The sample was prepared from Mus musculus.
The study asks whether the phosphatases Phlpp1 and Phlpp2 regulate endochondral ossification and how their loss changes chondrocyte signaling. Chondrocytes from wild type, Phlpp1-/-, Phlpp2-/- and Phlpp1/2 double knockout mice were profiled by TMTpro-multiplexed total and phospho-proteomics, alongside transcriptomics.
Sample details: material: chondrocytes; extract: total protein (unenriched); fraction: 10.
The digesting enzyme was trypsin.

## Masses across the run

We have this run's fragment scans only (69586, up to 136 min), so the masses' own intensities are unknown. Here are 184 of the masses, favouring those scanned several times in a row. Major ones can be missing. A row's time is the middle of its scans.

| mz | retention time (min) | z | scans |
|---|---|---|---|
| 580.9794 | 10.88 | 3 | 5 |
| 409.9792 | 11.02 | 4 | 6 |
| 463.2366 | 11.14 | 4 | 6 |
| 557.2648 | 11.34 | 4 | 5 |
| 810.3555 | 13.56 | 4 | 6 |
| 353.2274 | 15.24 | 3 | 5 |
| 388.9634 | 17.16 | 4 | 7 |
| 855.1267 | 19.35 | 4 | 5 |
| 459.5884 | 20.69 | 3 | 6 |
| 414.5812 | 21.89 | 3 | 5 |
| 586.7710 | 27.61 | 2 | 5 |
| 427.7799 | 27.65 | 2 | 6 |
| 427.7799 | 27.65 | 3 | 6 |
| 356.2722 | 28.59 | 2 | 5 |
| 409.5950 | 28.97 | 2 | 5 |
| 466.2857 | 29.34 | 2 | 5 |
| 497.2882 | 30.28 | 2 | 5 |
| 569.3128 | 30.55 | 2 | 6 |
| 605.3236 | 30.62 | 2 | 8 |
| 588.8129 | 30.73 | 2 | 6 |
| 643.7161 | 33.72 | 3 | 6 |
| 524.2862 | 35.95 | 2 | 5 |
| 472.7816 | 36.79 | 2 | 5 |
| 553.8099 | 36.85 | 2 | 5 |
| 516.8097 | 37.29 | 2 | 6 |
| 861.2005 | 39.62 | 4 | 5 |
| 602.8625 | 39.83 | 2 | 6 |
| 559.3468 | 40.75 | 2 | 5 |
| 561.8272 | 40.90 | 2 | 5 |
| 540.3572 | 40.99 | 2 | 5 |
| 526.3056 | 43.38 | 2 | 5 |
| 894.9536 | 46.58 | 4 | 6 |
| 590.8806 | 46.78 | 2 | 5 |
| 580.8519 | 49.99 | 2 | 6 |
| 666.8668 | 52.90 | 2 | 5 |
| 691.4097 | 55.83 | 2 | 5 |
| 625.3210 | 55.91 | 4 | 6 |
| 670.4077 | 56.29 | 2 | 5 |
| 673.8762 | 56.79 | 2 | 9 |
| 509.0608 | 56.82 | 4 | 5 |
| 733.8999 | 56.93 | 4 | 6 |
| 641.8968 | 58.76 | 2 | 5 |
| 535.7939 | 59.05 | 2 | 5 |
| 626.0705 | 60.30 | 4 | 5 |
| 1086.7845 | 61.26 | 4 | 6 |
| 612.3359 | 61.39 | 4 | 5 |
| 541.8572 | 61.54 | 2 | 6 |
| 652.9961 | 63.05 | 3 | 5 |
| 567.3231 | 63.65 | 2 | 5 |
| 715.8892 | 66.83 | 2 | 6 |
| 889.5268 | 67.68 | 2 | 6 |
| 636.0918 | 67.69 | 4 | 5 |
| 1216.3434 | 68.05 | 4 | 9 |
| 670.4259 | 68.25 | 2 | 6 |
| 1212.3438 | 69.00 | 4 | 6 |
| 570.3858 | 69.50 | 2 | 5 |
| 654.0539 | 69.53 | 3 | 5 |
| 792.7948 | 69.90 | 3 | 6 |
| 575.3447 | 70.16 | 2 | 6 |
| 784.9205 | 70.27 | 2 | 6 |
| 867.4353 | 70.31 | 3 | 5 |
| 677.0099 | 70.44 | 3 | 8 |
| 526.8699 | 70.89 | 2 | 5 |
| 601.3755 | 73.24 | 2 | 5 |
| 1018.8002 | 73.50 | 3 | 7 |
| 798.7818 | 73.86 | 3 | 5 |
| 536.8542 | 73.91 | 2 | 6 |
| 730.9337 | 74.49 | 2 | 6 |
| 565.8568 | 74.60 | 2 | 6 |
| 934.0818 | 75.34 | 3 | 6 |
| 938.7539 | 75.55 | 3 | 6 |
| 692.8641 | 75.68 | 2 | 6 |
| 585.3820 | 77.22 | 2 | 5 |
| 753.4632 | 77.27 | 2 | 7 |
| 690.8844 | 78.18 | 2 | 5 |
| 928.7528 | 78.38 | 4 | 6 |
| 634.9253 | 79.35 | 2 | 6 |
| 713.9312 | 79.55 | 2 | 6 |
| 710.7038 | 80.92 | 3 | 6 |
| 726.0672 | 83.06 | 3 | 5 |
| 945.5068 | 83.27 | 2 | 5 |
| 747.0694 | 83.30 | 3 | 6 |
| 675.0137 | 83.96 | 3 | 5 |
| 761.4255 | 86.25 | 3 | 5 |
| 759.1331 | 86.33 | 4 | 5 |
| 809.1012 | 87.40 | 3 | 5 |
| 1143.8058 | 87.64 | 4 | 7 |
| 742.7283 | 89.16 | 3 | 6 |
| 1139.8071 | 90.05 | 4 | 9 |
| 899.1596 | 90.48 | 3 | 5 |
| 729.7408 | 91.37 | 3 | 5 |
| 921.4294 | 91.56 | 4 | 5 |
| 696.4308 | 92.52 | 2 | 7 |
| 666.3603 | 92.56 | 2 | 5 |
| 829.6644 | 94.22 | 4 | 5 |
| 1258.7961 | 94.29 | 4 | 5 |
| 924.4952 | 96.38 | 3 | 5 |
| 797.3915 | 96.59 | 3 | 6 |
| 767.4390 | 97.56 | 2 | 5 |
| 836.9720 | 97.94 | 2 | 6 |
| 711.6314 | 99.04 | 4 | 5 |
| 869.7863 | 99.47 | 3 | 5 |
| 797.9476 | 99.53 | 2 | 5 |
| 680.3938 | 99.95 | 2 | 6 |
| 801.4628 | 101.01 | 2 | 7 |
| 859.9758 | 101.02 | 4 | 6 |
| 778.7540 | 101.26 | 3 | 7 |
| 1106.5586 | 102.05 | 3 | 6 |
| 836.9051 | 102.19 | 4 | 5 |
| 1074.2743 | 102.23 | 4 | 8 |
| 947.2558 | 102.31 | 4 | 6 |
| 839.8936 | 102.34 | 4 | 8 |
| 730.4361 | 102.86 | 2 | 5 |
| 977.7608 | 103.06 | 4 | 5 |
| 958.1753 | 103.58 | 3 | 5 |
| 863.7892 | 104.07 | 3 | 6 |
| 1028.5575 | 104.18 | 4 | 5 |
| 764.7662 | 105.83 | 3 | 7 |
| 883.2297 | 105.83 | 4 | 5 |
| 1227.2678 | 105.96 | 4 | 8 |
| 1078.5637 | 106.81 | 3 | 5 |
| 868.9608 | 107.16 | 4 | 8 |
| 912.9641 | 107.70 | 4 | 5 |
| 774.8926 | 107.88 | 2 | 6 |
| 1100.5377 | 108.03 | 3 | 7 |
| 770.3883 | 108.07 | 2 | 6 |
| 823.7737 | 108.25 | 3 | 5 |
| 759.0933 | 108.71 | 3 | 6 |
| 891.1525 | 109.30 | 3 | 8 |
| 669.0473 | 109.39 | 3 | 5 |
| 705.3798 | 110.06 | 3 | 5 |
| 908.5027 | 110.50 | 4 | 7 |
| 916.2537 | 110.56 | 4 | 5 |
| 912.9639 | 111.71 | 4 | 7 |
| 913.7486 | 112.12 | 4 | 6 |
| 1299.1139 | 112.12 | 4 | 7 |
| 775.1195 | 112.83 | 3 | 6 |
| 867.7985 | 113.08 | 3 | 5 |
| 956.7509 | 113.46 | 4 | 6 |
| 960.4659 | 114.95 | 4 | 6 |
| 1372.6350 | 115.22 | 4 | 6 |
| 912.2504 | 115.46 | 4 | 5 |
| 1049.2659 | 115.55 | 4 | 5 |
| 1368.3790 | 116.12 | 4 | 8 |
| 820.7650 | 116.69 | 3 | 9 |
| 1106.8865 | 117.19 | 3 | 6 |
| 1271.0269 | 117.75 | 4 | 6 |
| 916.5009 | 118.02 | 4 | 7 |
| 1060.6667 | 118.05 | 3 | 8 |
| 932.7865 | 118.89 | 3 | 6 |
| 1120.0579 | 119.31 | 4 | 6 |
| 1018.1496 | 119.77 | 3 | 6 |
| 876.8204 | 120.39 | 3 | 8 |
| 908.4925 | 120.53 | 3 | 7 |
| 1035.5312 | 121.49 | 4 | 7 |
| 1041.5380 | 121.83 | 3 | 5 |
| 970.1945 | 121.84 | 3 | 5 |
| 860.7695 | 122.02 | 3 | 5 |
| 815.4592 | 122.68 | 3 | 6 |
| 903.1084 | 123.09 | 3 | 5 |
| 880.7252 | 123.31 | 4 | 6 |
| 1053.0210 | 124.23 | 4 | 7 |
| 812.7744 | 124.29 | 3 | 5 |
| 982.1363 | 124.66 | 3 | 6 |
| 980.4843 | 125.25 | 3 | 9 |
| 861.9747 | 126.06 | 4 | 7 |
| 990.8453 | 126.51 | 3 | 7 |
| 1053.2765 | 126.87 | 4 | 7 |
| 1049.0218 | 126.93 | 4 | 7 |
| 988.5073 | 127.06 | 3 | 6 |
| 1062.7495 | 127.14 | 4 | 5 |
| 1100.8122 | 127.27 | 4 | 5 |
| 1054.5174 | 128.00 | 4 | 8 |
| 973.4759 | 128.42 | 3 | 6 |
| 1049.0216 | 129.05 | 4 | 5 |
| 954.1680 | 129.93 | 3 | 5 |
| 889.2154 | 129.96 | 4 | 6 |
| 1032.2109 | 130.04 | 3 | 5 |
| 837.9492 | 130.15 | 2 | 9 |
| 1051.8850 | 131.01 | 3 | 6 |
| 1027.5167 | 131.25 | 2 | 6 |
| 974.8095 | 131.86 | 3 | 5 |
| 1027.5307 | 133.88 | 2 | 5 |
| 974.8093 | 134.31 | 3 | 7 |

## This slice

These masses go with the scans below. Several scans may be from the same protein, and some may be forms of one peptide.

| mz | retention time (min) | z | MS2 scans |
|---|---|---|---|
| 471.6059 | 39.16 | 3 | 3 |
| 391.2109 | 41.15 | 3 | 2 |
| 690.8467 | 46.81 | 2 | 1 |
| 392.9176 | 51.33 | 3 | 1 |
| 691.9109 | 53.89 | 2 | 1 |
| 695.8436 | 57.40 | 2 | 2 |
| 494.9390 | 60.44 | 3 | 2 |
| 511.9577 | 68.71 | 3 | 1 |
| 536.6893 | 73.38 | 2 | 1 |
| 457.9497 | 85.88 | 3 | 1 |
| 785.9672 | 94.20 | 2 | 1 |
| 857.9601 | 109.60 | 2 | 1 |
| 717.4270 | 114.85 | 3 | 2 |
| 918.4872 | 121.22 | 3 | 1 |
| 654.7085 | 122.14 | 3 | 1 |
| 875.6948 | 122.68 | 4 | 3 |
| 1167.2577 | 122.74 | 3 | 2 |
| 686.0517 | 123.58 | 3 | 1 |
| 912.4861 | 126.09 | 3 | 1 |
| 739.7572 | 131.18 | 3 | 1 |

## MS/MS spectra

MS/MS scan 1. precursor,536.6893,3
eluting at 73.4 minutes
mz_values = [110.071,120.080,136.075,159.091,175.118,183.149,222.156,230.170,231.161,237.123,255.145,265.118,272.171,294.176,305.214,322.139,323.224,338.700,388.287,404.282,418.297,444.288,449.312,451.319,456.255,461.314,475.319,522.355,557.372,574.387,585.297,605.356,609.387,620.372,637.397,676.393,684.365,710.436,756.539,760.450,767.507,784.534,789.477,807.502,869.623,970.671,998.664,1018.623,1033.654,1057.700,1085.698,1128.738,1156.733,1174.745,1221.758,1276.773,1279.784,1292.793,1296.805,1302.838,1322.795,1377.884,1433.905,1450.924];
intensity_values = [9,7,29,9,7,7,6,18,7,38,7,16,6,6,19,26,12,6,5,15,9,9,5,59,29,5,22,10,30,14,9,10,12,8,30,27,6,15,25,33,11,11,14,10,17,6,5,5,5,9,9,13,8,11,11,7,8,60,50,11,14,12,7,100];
Possible sequences:
1. (tmtpro)-RIPIITSAK(tmtpro) picked at isotope +1, probability 99%
Annotation: 231.161 = b1^2; 305.214 = intact tag; 449.312 = b5^2; 451.319 = y1; 461.314 = b1; 522.355 = y2; 557.372 = b2-NH3; 609.387 = y3; 710.436 = y4; 756.539 = a4; 767.507 = b4-NH3; 784.534 = b4; 970.671 = a6; 998.664 = b6; 1033.654 = y7; 1057.700 = a7; 1085.698 = b7; 1128.738 = y8-H2O; 1156.733 = b8

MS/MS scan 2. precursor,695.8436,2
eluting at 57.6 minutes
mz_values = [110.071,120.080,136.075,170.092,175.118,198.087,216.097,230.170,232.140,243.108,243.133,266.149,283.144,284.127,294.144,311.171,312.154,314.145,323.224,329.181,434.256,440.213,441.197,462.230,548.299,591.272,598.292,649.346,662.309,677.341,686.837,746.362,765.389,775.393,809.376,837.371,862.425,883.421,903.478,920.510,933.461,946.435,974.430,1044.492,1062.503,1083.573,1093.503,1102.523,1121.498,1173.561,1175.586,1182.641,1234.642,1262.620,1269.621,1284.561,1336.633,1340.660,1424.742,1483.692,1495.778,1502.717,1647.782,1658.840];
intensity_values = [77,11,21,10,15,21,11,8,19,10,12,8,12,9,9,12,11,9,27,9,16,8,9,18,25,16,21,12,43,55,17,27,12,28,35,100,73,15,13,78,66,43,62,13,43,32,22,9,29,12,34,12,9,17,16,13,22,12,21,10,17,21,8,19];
Possible sequences: not identified

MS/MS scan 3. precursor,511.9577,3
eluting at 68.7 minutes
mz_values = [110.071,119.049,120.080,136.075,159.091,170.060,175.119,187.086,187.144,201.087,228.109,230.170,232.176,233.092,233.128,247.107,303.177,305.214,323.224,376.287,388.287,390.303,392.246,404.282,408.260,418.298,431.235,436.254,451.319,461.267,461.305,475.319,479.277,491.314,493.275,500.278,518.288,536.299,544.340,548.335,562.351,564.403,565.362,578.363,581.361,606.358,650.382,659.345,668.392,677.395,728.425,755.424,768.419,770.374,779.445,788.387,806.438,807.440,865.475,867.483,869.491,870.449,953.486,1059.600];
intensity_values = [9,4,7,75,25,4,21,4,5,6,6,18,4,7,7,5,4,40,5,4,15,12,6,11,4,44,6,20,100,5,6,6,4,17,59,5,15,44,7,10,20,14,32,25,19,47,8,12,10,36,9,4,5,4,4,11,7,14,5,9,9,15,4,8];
Possible sequences:
1. (tmtpro)-MGIAEYNK(tmtpro), probability 99%
Annotation: 136.075 = imm(Y); 201.087 = AE internal; 305.214 = intact tag; 408.260 = a1; 436.254 = b1; 451.319 = y1; 493.275 = b2; 548.335 = y2-NH3; 565.362 = y2; 578.363 = a3; 606.358 = b3; 677.395 = b4; 728.425 = y3; 806.438 = b5

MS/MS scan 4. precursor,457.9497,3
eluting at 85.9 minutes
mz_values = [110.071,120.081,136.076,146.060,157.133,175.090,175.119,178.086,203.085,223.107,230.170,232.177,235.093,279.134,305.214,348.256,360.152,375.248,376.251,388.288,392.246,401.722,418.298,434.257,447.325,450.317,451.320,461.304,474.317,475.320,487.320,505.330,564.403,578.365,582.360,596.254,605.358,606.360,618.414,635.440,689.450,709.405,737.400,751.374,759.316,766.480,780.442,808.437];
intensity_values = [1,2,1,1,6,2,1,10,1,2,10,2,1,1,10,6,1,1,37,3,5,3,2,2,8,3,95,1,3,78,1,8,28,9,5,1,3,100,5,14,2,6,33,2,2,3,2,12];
Possible sequences:
1. (tmtpro)-AVMMAIK(tmtpro), probability 99%
Annotation: 175.090 = MA-CO internal; 203.085 = MA internal; 305.214 = intact tag; 348.256 = a1; 376.251 = b1; 447.325 = a2; 451.320 = y1; 475.320 = b2; 564.403 = y2; 578.365 = a3; 606.360 = b3; 618.414 = y3-NH3; 635.440 = y3; 709.405 = a4; 737.400 = b4; 766.480 = y4; 780.442 = a5; 808.437 = b5

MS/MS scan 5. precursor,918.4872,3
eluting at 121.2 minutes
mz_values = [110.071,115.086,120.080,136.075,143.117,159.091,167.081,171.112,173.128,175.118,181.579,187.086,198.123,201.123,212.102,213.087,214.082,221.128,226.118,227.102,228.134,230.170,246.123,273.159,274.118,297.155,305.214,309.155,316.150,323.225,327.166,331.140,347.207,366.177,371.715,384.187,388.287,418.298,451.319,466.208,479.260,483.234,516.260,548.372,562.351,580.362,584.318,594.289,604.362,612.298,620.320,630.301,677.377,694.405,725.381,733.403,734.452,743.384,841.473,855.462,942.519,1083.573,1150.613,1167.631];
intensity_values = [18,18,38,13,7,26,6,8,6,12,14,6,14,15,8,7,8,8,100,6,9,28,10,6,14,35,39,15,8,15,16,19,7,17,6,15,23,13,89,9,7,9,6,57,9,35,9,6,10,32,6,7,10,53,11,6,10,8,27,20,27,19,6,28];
Possible sequences:
1. SWGLGFLPQASIDLTPQTFNEK(tmtpro), probability 90%
Annotation: 120.080 = imm(F); 159.091 = imm(W); 228.134 = GLG internal; 246.123 = a2; 274.118 = b2; 297.155 = PQA internal; 305.214 = intact tag; 309.155 = TPQ-H2O internal; 316.150 = SID internal; 327.166 = TPQ internal; 331.140 = b3; 384.187 = PQAS internal; 451.319 = y1; 483.234 = b5-H2O; 562.351 = y2-H2O; 580.362 = y2; 584.318 = y7^2; 612.298 = PQASID internal; 630.301 = b6-H2O; 677.377 = y3-NH3; 694.405 = y3; 743.384 = b7-H2O; 841.473 = y4; 942.519 = y5; 1150.613 = y7-NH3; 1167.631 = y7

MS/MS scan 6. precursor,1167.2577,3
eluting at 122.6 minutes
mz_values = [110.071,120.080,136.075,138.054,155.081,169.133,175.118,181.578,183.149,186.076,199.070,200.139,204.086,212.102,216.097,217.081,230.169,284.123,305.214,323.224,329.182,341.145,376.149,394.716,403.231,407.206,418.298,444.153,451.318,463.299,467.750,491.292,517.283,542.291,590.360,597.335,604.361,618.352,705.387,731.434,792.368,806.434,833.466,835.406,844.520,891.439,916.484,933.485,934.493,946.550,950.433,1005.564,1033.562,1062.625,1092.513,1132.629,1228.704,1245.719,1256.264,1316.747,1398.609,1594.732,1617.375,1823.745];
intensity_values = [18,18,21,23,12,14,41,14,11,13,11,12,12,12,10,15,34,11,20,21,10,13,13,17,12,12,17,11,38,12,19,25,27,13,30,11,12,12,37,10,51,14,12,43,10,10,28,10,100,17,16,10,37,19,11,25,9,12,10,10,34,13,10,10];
Possible sequences:
1. (tmtpro)-WVDTQVVLALPYDTPVPGYMN(deam)NTVNTMR, probability 95%
Annotation: 136.075 = imm(Y); 155.081 = PG internal; 175.118 = y1; 199.070 = DT-H2O internal; 216.097 = NT internal; 217.081 = DT internal; 305.214 = intact tag; 329.182 = TQV internal; 376.149 = PYD internal; 407.206 = y3; 463.299 = a1; 491.292 = b1; 590.360 = b2; 705.387 = b3; 806.434 = b4; 835.406 = y7; 916.484 = b5-H2O; 934.493 = b5; 950.433 = y8; 1005.564 = a6; 1033.562 = b6; 1092.513 = y19^2; 1132.629 = b7; 1245.719 = b8; 1316.747 = b9; 1398.609 = y12; 1594.732 = y14

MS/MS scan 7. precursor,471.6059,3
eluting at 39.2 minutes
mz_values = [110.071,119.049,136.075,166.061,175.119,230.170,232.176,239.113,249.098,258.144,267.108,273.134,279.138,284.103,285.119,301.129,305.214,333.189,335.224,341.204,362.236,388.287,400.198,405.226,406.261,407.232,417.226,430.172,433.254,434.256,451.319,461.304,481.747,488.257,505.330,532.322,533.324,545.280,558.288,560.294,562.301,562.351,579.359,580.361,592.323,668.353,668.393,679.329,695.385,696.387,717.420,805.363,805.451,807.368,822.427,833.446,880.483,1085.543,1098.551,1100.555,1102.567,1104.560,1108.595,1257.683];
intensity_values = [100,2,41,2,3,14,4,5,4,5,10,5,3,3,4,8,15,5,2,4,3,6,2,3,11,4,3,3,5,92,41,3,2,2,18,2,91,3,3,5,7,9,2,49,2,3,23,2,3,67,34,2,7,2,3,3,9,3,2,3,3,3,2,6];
Possible sequences:
1. (tmtpro)-GLDGWEK(tmtpro), probability 85%
Annotation: 305.214 = intact tag; 362.236 = b1; 451.319 = y1; 562.351 = a3; 580.361 = y2; 805.451 = y4-H2O; 833.446 = b5

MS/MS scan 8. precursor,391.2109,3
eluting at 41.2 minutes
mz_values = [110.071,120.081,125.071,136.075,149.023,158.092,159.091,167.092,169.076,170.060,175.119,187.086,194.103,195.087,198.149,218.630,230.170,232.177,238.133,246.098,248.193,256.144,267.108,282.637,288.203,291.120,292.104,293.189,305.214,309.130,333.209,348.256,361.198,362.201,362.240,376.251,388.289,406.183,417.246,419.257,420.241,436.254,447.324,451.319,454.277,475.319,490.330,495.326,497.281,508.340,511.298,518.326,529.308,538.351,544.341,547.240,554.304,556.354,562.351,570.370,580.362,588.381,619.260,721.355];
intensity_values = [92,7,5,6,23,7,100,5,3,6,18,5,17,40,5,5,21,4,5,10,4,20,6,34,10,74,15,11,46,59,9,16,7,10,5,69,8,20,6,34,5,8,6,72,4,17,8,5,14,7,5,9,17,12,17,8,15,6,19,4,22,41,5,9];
Possible sequences:
1. HGNPWEK(tmtpro), probability 98%
Annotation: 110.071 = imm(H); 159.091 = imm(W); 167.092 = a2; 195.087 = b2; 291.120 = b3-H2O; 292.104 = b3-NH3; 305.214 = intact tag; 309.130 = b3; 406.183 = b4; 451.319 = y1; 562.351 = y2-H2O; 580.362 = y2

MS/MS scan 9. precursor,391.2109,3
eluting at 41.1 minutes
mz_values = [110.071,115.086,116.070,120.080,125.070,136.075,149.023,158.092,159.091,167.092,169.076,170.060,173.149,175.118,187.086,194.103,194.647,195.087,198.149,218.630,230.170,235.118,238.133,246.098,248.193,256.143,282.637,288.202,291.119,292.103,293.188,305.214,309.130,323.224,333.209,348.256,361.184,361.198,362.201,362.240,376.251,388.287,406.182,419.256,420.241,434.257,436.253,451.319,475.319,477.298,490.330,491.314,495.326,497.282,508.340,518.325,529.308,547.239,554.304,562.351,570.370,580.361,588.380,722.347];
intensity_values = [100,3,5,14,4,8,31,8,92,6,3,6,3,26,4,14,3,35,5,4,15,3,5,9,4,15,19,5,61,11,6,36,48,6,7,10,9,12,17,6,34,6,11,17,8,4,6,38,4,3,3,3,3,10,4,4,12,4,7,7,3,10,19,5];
The same precursor as scan 8 and at about the same time. The peaks in common include that scan's b2, b3, b4, y1 and y2.
Possible sequences:
1. HGNPWEK(tmtpro), probability 98%
Annotation: 110.071 = imm(H); 159.091 = imm(W); 167.092 = a2; 195.087 = b2; 291.119 = b3-H2O; 292.103 = b3-NH3; 305.214 = intact tag; 309.130 = b3; 406.182 = b4; 451.319 = y1; 562.351 = y2-H2O; 580.361 = y2

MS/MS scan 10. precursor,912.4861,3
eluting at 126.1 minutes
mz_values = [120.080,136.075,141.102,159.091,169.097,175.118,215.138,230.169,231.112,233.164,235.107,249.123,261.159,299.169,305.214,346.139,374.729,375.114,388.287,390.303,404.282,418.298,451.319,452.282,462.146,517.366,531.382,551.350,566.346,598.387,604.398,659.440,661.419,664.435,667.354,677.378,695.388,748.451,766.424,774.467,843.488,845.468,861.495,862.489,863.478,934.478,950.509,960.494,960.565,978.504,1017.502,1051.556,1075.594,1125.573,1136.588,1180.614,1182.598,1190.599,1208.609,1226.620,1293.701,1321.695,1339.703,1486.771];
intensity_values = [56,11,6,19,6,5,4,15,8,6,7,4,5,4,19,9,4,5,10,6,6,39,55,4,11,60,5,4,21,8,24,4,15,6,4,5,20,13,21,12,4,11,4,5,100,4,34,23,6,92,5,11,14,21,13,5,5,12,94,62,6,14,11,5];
Possible sequences:
1. (tmtpro)-LVSGSDDFTLFLWSPAEDK(tmtpro), probability 99%
Annotation: 120.080 = imm(F); 141.102 = PA-CO internal; 159.091 = imm(W); 169.097 = PA internal; 215.138 = TL internal; 231.112 = FT-H2O internal; 233.164 = LF-CO internal; 249.123 = FT internal; 261.159 = LF internal; 305.214 = intact tag; 375.114 = GSDD internal; 390.303 = a1; 418.298 = b1; 451.319 = y1; 517.366 = b2; 566.346 = y2; 604.398 = b3; 661.419 = b4; 677.378 = y3-H2O; 695.388 = y3; 748.451 = b5; 766.424 = y4; 845.468 = b6-H2O; 863.478 = b6; 950.509 = y6; 960.494 = b7-H2O; 978.504 = b7; 1125.573 = b8; 1136.588 = y7; 1208.609 = b9-H2O; 1226.620 = b9; 1321.695 = b10-H2O; 1339.703 = b10; 1486.771 = b11

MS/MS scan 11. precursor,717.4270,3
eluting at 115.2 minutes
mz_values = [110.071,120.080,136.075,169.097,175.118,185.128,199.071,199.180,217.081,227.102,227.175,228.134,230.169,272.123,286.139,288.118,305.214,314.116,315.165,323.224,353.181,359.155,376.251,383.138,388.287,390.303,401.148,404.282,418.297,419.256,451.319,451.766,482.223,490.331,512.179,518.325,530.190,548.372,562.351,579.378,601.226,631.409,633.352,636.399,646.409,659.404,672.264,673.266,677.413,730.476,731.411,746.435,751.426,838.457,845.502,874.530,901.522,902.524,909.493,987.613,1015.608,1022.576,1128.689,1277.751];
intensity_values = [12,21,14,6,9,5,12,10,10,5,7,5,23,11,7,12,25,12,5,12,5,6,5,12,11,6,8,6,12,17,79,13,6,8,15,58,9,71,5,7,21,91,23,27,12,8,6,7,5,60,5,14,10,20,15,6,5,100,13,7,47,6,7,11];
Possible sequences:
1. (tmtpro)-NVIVN(deam)GLILASDGQK(tmtpro), probability 99%
Annotation: 185.128 = LA internal; 199.180 = LI-CO internal; 227.175 = LI internal; 272.123 = VN(deam)G internal; 286.139 = N(deam)GL internal; 305.214 = intact tag; 419.256 = b1; 451.319 = y1; 490.331 = a2; 518.325 = b2; 562.351 = y2-NH3; 579.378 = y2; 631.409 = b3; 636.399 = y3; 730.476 = b4; 751.426 = y4; 838.457 = y5; 845.502 = b5; 874.530 = a6; 902.524 = b6; 909.493 = y6; 987.613 = a7; 1015.608 = b7; 1022.576 = y7; 1128.689 = b8

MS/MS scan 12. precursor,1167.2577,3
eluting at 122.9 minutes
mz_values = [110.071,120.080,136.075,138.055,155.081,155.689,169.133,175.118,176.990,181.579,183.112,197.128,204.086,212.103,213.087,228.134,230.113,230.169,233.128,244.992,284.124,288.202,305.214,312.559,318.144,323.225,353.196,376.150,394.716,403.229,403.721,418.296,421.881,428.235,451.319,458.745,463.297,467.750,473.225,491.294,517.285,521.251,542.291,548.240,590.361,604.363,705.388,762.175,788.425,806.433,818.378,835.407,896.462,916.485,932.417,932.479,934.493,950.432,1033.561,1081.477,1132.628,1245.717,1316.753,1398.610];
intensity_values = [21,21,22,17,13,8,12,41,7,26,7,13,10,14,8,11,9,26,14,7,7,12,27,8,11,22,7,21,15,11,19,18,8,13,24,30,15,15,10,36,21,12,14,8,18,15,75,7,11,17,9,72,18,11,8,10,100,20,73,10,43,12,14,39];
The same precursor as scan 6 and at about the same time. Recurring here: scan 6's b6, b7, b8, b9, y1, y7, y8 and y12.
Possible sequences:
1. (tmtpro)-WVDTQVVLALPYDTPVPGYMN(deam)NTVNTMR, probability 99%
Annotation: 136.075 = imm(Y); 155.081 = PG internal; 169.133 = PV-CO internal; 175.118 = y1; 197.128 = PV internal; 212.103 = TQ-H2O internal; 228.134 = QV internal; 230.113 = TQ internal; 305.214 = intact tag; 318.144 = PGY internal; 376.150 = PYD internal; 463.297 = a1; 491.294 = b1; 521.251 = y4; 590.361 = b2; 705.388 = b3; 788.425 = b4-H2O; 806.433 = b4; 818.378 = y7-NH3; 835.407 = y7; 916.485 = b5-H2O; 932.417 = y8-H2O; 934.493 = b5; 950.432 = y8; 1033.561 = b6; 1081.477 = y9; 1132.628 = b7; 1245.717 = b8; 1316.753 = b9; 1398.610 = y12

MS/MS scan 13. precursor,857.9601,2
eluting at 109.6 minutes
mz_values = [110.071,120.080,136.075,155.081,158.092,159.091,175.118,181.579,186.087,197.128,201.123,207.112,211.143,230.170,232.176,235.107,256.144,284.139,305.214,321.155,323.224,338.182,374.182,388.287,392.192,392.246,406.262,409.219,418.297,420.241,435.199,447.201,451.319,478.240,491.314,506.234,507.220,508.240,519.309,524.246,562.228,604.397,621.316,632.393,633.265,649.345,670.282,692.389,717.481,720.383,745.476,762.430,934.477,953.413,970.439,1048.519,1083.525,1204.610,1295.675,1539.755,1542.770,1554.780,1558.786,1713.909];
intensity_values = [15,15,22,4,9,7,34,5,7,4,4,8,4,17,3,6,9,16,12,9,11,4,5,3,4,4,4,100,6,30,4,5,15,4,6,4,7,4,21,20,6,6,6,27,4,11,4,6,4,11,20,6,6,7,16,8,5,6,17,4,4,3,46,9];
Possible sequences:
1. (tmtpro)-DVLLPWYN(deam)AYR, probability 99%
Annotation: 136.075 = imm(Y); 158.092 = y1-NH3; 159.091 = imm(W); 175.118 = y1; 207.112 = AY-CO internal; 211.143 = LP internal; 235.107 = AY internal; 256.144 = PW-CO internal; 284.139 = PW internal; 305.214 = intact tag; 321.155 = y2-NH3; 338.182 = y2; 392.192 = y3-NH3; 392.246 = a1; 409.219 = y3; 420.241 = b1; 447.201 = PWY internal; 491.314 = a2; 506.234 = y4-H2O; 507.220 = y4-NH3; 519.309 = b2; 524.246 = y4; 562.228 = PWYN(deam) internal; 604.397 = a3; 632.393 = b3; 633.265 = PWYN(deam)A internal; 670.282 = y5-NH3; 717.481 = a4; 745.476 = b4; 953.413 = y7-NH3; 970.439 = y7; 1083.525 = y8; 1295.675 = y10

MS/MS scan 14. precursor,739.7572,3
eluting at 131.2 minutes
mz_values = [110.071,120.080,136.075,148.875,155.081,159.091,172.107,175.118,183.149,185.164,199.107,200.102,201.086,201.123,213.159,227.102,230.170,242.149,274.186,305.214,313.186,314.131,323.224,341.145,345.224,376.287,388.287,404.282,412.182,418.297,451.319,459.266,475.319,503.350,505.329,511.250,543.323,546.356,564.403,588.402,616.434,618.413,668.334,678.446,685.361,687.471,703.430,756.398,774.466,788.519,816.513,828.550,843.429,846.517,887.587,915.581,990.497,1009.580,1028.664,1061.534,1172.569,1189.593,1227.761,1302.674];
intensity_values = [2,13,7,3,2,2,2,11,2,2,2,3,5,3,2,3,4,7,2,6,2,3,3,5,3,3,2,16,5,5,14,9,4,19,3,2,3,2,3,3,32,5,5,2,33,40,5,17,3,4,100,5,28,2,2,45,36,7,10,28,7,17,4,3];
Possible sequences:
1. (tmtpro)-VVLAEVIQAFSAPENAVR, probability 99%
Annotation: 120.080 = imm(F); 172.107 = QA-CO internal; 175.118 = y1; 185.164 = VL-CO internal; 199.107 = PE-CO internal; 200.102 = QA internal; 201.086 = AE internal; 213.159 = VL internal; 227.102 = PE internal; 242.149 = IQ internal; 274.186 = y2; 305.214 = intact tag; 313.186 = IQA internal; 341.145 = PEN internal; 345.224 = y3; 376.287 = a1; 404.282 = b1; 412.182 = APEN internal; 459.266 = y4; 503.350 = b2; 511.250 = PENAV internal; 616.434 = b3; 668.334 = y6-NH3; 685.361 = y6; 687.471 = b4; 756.398 = y7; 788.519 = a5; 816.513 = b5; 843.429 = y8; 887.587 = a6; 915.581 = b6; 990.497 = y9; 1028.664 = b7; 1061.534 = y10; 1172.569 = y11-NH3; 1189.593 = y11; 1227.761 = b9; 1302.674 = y12
Likely co-fragmented peptide: (tmtpro)-VAIDASM(ox)SIYQFLIAVR (3+, m/z 739.75): 475.319 = b2; 588.402 = b3; 703.430 = b4; 774.466 = b5; 846.517 = y7; 1009.580 = y8

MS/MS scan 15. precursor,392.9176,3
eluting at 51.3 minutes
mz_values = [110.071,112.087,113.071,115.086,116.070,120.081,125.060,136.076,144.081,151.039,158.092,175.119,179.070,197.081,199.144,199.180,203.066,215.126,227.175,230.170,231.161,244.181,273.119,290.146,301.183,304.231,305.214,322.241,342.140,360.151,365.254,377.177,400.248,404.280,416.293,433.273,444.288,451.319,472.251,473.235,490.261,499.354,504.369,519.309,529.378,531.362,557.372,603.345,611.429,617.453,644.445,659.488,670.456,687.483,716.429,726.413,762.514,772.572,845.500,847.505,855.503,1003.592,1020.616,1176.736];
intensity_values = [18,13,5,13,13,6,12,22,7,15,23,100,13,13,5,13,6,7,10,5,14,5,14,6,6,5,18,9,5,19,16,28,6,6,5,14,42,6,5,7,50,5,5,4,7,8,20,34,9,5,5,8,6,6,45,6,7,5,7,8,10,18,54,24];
Possible sequences:
1. (tmtpro)-RLIISDR, probability 99%
Annotation: 112.087 = imm(R-NH3); 158.092 = y1-NH3; 175.119 = y1; 199.180 = LI-CO internal; 203.066 = SD internal; 227.175 = LI internal; 231.161 = b1^2; 273.119 = y2-NH3; 290.146 = y2; 305.214 = intact tag; 360.151 = y3-NH3; 377.177 = y3; 472.251 = y4-H2O; 473.235 = y4-NH3; 490.261 = y4; 557.372 = b2-NH3; 603.345 = y5; 659.488 = a3; 670.456 = b3-NH3; 687.483 = b3; 716.429 = y6; 1176.736 = p

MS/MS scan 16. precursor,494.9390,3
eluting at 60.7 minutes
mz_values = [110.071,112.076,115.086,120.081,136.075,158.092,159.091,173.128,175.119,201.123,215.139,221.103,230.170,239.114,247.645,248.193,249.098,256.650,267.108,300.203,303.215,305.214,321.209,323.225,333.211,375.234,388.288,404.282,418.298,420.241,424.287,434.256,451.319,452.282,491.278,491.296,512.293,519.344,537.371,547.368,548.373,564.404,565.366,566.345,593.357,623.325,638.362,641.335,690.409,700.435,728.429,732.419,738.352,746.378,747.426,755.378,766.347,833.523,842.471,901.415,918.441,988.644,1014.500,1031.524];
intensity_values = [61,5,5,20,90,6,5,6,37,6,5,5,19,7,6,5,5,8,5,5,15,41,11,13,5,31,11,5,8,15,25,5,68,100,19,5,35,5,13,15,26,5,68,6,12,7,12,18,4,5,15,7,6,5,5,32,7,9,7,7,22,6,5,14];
Possible sequences:
1. (tmtpro)-FLYNEHTVR, probability 99%
Annotation: 110.071 = imm(H); 120.081 = imm(F); 136.075 = imm(Y); 158.092 = y1-NH3; 173.128 = TV-CO internal; 175.119 = y1; 201.123 = TV internal; 221.103 = HT-H2O internal; 239.114 = HT internal; 247.645 = y4-H2O^2; 249.098 = EH-H2O internal; 256.650 = y4^2; 267.108 = EH internal; 305.214 = intact tag; 375.234 = y3; 424.287 = a1; 452.282 = b1; 512.293 = y4; 537.371 = a2; 565.366 = b2; 623.325 = y5-H2O; 641.335 = y5; 700.435 = a3; 728.429 = b3; 738.352 = y6-NH3; 755.378 = y6; 842.471 = b4; 901.415 = y7-NH3; 918.441 = y7; 1014.500 = y8-NH3; 1031.524 = y8

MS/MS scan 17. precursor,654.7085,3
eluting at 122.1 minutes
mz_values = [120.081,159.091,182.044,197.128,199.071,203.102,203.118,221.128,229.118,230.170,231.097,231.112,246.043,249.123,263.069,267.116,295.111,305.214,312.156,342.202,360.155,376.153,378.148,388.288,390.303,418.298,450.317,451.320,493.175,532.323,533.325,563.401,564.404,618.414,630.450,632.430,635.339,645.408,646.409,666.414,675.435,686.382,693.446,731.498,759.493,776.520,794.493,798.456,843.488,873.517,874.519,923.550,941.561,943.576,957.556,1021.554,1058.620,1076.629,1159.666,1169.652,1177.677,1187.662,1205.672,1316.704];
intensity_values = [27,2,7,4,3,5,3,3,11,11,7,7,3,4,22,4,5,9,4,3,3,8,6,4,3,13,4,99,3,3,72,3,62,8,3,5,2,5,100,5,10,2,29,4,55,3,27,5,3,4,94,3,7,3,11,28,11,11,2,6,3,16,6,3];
Possible sequences:
1. (tmtpro)-LDILDM(ox)FTEIK(tmtpro), probability 99%
Annotation: 120.081 = imm(F); 203.102 = TE-CO internal; 221.128 = FT-CO internal; 229.118 = DI internal; 231.097 = TE internal; 231.112 = FT-H2O internal; 249.123 = FT internal; 263.069 = DM(ox) internal; 267.116 = M(ox)F-CO internal; 295.111 = M(ox)F internal; 305.214 = intact tag; 342.202 = DIL internal; 376.153 = LDM(ox) internal; 390.303 = a1; 418.298 = b1; 451.320 = y1; 533.325 = b2; 564.404 = y2; 618.414 = a3; 646.409 = b3; 675.435 = y3-H2O; 693.446 = y3; 731.498 = a4; 759.493 = b4; 794.493 = y4; 874.519 = b5; 923.550 = y5-H2O; 941.561 = y5; 957.556 = b6-CH4SO; 1021.554 = b6; 1205.672 = b8-CH4SO; 1316.704 = y8

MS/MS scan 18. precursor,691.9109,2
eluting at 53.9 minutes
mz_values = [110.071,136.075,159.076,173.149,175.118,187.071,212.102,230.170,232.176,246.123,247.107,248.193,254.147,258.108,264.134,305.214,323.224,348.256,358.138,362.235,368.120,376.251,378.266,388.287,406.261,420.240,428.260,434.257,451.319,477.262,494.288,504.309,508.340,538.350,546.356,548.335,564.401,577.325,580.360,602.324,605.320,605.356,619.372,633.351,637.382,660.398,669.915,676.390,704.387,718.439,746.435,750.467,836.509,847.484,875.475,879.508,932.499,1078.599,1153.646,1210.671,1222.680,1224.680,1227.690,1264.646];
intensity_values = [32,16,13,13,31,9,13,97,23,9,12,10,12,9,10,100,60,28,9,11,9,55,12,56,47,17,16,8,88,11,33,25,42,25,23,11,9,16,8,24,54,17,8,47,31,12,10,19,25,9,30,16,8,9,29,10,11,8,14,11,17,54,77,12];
Possible sequences:
1. (tmtpro)-AQEIADK(tmtpro), probability 60%
Annotation: 305.214 = intact tag; 348.256 = a1; 376.251 = b1; 451.319 = y1; 504.309 = b2; 548.335 = y2-H2O; 605.356 = a3; 619.372 = y3-H2O; 633.351 = b3; 637.382 = y3; 718.439 = a4; 746.435 = b4; 750.467 = y4; 879.508 = y5; 932.499 = b6

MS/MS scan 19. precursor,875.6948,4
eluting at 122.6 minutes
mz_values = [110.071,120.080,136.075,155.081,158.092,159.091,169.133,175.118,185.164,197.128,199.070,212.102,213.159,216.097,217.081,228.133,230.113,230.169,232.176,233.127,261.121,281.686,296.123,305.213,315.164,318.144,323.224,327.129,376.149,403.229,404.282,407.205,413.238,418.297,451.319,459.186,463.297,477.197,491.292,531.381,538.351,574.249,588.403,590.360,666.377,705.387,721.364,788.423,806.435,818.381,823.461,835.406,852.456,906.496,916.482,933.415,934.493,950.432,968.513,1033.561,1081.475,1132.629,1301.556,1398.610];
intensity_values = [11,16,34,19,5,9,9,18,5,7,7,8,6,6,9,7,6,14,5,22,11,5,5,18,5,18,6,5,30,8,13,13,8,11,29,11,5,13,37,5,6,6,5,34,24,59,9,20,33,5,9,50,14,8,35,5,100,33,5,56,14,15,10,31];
The same neutral mass as scan 6, in a different charge state and at about the same time. Recurring here: scan 6's b5, b6, b7, y1, y3, y7, y8 and y12.
Possible sequences:
1. (tmtpro)-WVDTQVVLALPYDTPVPGYMN(deam)NTVNTMR, probability 98%
Annotation: 136.075 = imm(Y); 155.081 = PG internal; 158.092 = y1-NH3; 159.091 = imm(W); 169.133 = PV-CO internal; 175.118 = y1; 185.164 = VL-CO internal; 197.128 = PV internal; 199.070 = DT-H2O internal; 212.102 = TQ-H2O internal; 213.159 = VL internal; 216.097 = NT internal; 217.081 = DT internal; 228.133 = QV internal; 230.113 = TQ internal; 233.127 = PY-CO internal; 261.121 = PY internal; 305.213 = intact tag; 315.164 = NTV internal; 318.144 = PGY internal; 376.149 = PYD internal; 407.205 = y3; 463.297 = a1; 477.197 = PYDT internal; 491.292 = b1; 574.249 = PYDTP internal; 590.360 = b2; 705.387 = b3; 721.364 = y6; 788.423 = b4-H2O; 806.435 = b4; 818.381 = y7-NH3; 835.406 = y7; 906.496 = a5; 916.482 = b5-H2O; 933.415 = y8-NH3; 934.493 = b5; 950.432 = y8; 1033.561 = b6; 1081.475 = y9; 1132.629 = b7; 1301.556 = y11; 1398.610 = y12

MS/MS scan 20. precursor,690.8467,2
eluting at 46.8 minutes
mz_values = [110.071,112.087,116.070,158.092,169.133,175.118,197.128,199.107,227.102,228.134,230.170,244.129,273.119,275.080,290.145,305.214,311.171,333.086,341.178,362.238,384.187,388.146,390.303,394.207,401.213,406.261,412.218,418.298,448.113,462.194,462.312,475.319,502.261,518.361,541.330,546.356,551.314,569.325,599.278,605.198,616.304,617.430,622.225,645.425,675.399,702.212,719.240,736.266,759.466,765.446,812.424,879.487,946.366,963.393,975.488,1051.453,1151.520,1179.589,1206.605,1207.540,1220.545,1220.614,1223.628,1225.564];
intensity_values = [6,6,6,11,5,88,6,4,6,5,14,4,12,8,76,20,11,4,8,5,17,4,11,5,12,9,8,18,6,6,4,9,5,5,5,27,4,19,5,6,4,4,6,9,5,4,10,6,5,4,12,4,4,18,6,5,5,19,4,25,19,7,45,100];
Possible sequences:
1. (tmtpro)-IGAVNC(cam)GDDR, probability 99%
Annotation: 112.087 = imm(R-NH3); 158.092 = y1-NH3; 175.118 = y1; 228.134 = GAV internal; 273.119 = y2-NH3; 275.080 = NC(cam) internal; 290.145 = y2; 305.214 = intact tag; 333.086 = C(cam)GD internal; 388.146 = y3-NH3; 390.303 = a1; 418.298 = b1; 448.113 = C(cam)GDD internal; 462.194 = y4; 475.319 = b2; 518.361 = a3; 546.356 = b3; 605.198 = y5-NH3; 617.430 = a4; 622.225 = y5; 645.425 = b4; 719.240 = y6-NH3; 736.266 = y6; 759.466 = b5; 946.366 = y9-NH3; 963.393 = y9
Likely co-fragmented peptide: (tmtpro)-TYPVNTPER (2+, m/z 690.88): 401.213 = y3; 502.261 = y4; 569.325 = b2; 616.304 = y5; 765.446 = b4; 812.424 = y7; 879.487 = b5; 975.488 = y8

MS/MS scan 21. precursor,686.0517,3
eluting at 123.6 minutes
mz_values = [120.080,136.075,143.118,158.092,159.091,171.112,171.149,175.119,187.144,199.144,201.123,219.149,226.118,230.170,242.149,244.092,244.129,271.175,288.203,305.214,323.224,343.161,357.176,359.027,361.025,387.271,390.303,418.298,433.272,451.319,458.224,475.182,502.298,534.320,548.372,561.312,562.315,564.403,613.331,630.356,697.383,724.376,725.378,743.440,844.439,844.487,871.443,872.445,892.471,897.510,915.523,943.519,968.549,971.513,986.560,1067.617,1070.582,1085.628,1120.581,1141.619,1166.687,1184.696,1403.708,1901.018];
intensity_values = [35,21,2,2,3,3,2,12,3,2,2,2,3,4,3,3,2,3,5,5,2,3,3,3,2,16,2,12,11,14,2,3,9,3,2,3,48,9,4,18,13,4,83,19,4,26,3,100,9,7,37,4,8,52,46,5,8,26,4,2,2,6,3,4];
Possible sequences:
1. (tmtpro)-QEYFVVAATLQDVIR, probability 99%
Annotation: 120.080 = imm(F); 136.075 = imm(Y); 143.118 = VA-CO internal; 158.092 = y1-NH3; 171.112 = VA internal; 171.149 = VV-CO internal; 175.119 = y1; 199.144 = VV internal; 226.118 = AAT-H2O internal; 242.149 = LQ internal; 244.092 = QD internal; 244.129 = AAT internal; 271.175 = y2-NH3; 288.203 = y2; 305.214 = intact tag; 343.161 = QDV internal; 357.176 = LQD internal; 387.271 = y3; 433.272 = b1; 458.224 = TLQD internal; 502.298 = y4; 534.320 = a2; 562.315 = b2; 613.331 = y5-NH3; 630.356 = y5; 697.383 = a3; 725.378 = b3; 743.440 = y6; 844.487 = y7; 872.445 = b4; 897.510 = y8-H2O; 915.523 = y8; 943.519 = a5; 968.549 = y9-H2O; 971.513 = b5; 986.560 = y9; 1067.617 = y10-H2O; 1070.582 = b6; 1085.628 = y10; 1141.619 = b7; 1166.687 = y11-H2O; 1184.696 = y11

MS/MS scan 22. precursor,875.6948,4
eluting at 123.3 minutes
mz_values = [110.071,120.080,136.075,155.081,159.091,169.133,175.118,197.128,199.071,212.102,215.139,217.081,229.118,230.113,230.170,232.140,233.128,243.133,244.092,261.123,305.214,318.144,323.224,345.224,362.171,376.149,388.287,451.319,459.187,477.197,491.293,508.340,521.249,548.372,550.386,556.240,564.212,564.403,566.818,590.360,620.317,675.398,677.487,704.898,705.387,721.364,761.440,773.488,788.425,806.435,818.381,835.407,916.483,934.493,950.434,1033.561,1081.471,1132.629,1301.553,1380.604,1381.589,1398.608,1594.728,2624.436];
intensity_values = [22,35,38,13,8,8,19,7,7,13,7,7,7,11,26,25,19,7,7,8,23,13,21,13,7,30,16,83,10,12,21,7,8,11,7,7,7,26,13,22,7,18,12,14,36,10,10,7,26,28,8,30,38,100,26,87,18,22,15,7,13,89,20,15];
The same precursor as scan 19. The peaks in common include that scan's b7, y1, y6, y7, y8, y9, y11 and y12.
Possible sequences:
1. (tmtpro)-WVDTQVVLALPYDTPVPGYMN(deam)NTVNTMR, probability 98%
Annotation: 136.075 = imm(Y); 155.081 = PG internal; 159.091 = imm(W); 169.133 = PV-CO internal; 175.118 = y1; 197.128 = PV internal; 199.071 = DT-H2O internal; 212.102 = TQ-H2O internal; 217.081 = DT internal; 230.113 = TQ internal; 233.128 = PY-CO internal; 261.123 = PY internal; 305.214 = intact tag; 318.144 = PGY internal; 376.149 = PYD internal; 477.197 = PYDT internal; 491.293 = b1; 521.249 = y4; 564.212 = PGYMN(deam) internal; 590.360 = b2; 620.317 = y5; 705.387 = b3; 721.364 = y6; 788.425 = b4-H2O; 806.435 = b4; 818.381 = y7-NH3; 835.407 = y7; 916.483 = b5-H2O; 934.493 = b5; 950.434 = y8; 1033.561 = b6; 1081.471 = y9; 1132.629 = b7; 1301.553 = y11; 1380.604 = y12-H2O; 1381.589 = y12-NH3; 1398.608 = y12; 1594.728 = y14

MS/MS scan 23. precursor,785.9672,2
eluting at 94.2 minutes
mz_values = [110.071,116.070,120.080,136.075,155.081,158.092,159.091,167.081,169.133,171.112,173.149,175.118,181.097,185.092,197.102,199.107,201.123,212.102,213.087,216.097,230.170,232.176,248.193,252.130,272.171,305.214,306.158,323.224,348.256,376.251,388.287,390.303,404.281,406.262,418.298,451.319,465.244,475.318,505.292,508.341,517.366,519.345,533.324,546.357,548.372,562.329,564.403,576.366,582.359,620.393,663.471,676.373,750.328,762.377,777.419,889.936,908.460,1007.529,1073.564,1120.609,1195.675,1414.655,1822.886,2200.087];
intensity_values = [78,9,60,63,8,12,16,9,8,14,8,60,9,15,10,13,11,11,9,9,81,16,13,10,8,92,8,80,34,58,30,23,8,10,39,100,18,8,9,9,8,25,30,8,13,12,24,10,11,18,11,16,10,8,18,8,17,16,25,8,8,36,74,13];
Possible sequences:
1. (tmtpro)-AWNTMVLK(tmtpro), probability 99%
Annotation: 159.091 = imm(W); 305.214 = intact tag; 348.256 = a1; 376.251 = b1; 451.319 = y1; 562.329 = b2; 564.403 = y2; 663.471 = y3; 676.373 = b3; 777.419 = b4; 908.460 = b5; 1007.529 = b6; 1120.609 = b7; 1195.675 = y7

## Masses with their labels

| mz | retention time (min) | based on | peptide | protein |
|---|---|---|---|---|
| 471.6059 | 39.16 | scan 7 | (tmtpro)-GLDGWEK(tmtpro) | Adss2 |
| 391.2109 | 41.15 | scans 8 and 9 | HGNPWEK(tmtpro) | Pygl |
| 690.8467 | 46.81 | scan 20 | (tmtpro)-IGAVNC(cam)GDDR | Dnajc10 |
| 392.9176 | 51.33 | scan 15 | (tmtpro)-RLIISDR | Adss2 (or a close relative) |
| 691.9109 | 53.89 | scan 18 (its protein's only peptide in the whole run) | (tmtpro)-AQEIADK(tmtpro) (uncertain) | Astn1, if the peptide is right (rests on one peptide) |
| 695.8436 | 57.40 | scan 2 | unassigned | - |
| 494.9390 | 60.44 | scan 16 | (tmtpro)-FLYNEHTVR | Iars1 |
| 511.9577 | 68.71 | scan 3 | (tmtpro)-MGIAEYNK(tmtpro) | Iars1 |
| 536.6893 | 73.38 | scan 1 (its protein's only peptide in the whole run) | (tmtpro)-RIPIITSAK(tmtpro) picked at isotope +1 | Mfap3 (or a close relative) (rests on one peptide) |
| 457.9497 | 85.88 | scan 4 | (tmtpro)-AVMMAIK(tmtpro) | Iars1 |
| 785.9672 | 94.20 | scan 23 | (tmtpro)-AWNTMVLK(tmtpro) | Pygl |
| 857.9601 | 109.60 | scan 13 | (tmtpro)-DVLLPWYN(deam)AYR | Iars1 |
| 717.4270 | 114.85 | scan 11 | (tmtpro)-NVIVN(deam)GLILASDGQK(tmtpro) | Iars1 |
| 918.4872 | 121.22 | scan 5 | SWGLGFLPQASIDLTPQTFNEK(tmtpro) | Dnajc10 |
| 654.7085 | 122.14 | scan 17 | (tmtpro)-LDILDM(ox)FTEIK(tmtpro) | Adss2 |
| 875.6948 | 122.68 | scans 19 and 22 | (tmtpro)-WVDTQVVLALPYDTPVPGYMN(deam)NTVNTMR | Pygl |
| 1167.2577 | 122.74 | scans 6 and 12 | (tmtpro)-WVDTQVVLALPYDTPVPGYMN(deam)NTVNTMR | Pygl |
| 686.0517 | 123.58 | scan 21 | (tmtpro)-QEYFVVAATLQDVIR | Pygl |
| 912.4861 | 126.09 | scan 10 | (tmtpro)-LVSGSDDFTLFLWSPAEDK(tmtpro) | Nle1 |
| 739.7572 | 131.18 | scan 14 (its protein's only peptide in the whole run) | (tmtpro)-VVLAEVIQAFSAPENAVR | Grcc10 (rests on one peptide) |

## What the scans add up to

- Scans 3, 4, 11, 13 and 16: 5 peptides of Isoleucine--tRNA ligase, cytoplasmic (Iars1, Q8BU30). These scans cover residues 111-118, 586-600, 651-661, 678-686 and 911-917 of its 1262 residues.
- Scans 5 and 20: 2 peptides of DnaJ homolog subfamily C member 10 (Dnajc10, Q9DC23). These scans cover residues 181-190 and 662-683 of its 793 residues.
- Scans 6, 8, 9, 12, 19, 21, 22 and 23: 4 peptides of Glycogen phosphorylase, liver form (Pygl, Q9ET01). These scans cover residues 186-192, 216-243, 296-310 and 797-804 of its 850 residues.
- Scans 7, 15 and 17: 3 peptides of Adenylosuccinate synthetase isozyme 2 (Adss2, P46664). These scans cover residues 119-132 and 363-373 of its 456 residues. 1 of the peptides could also come from a close relative.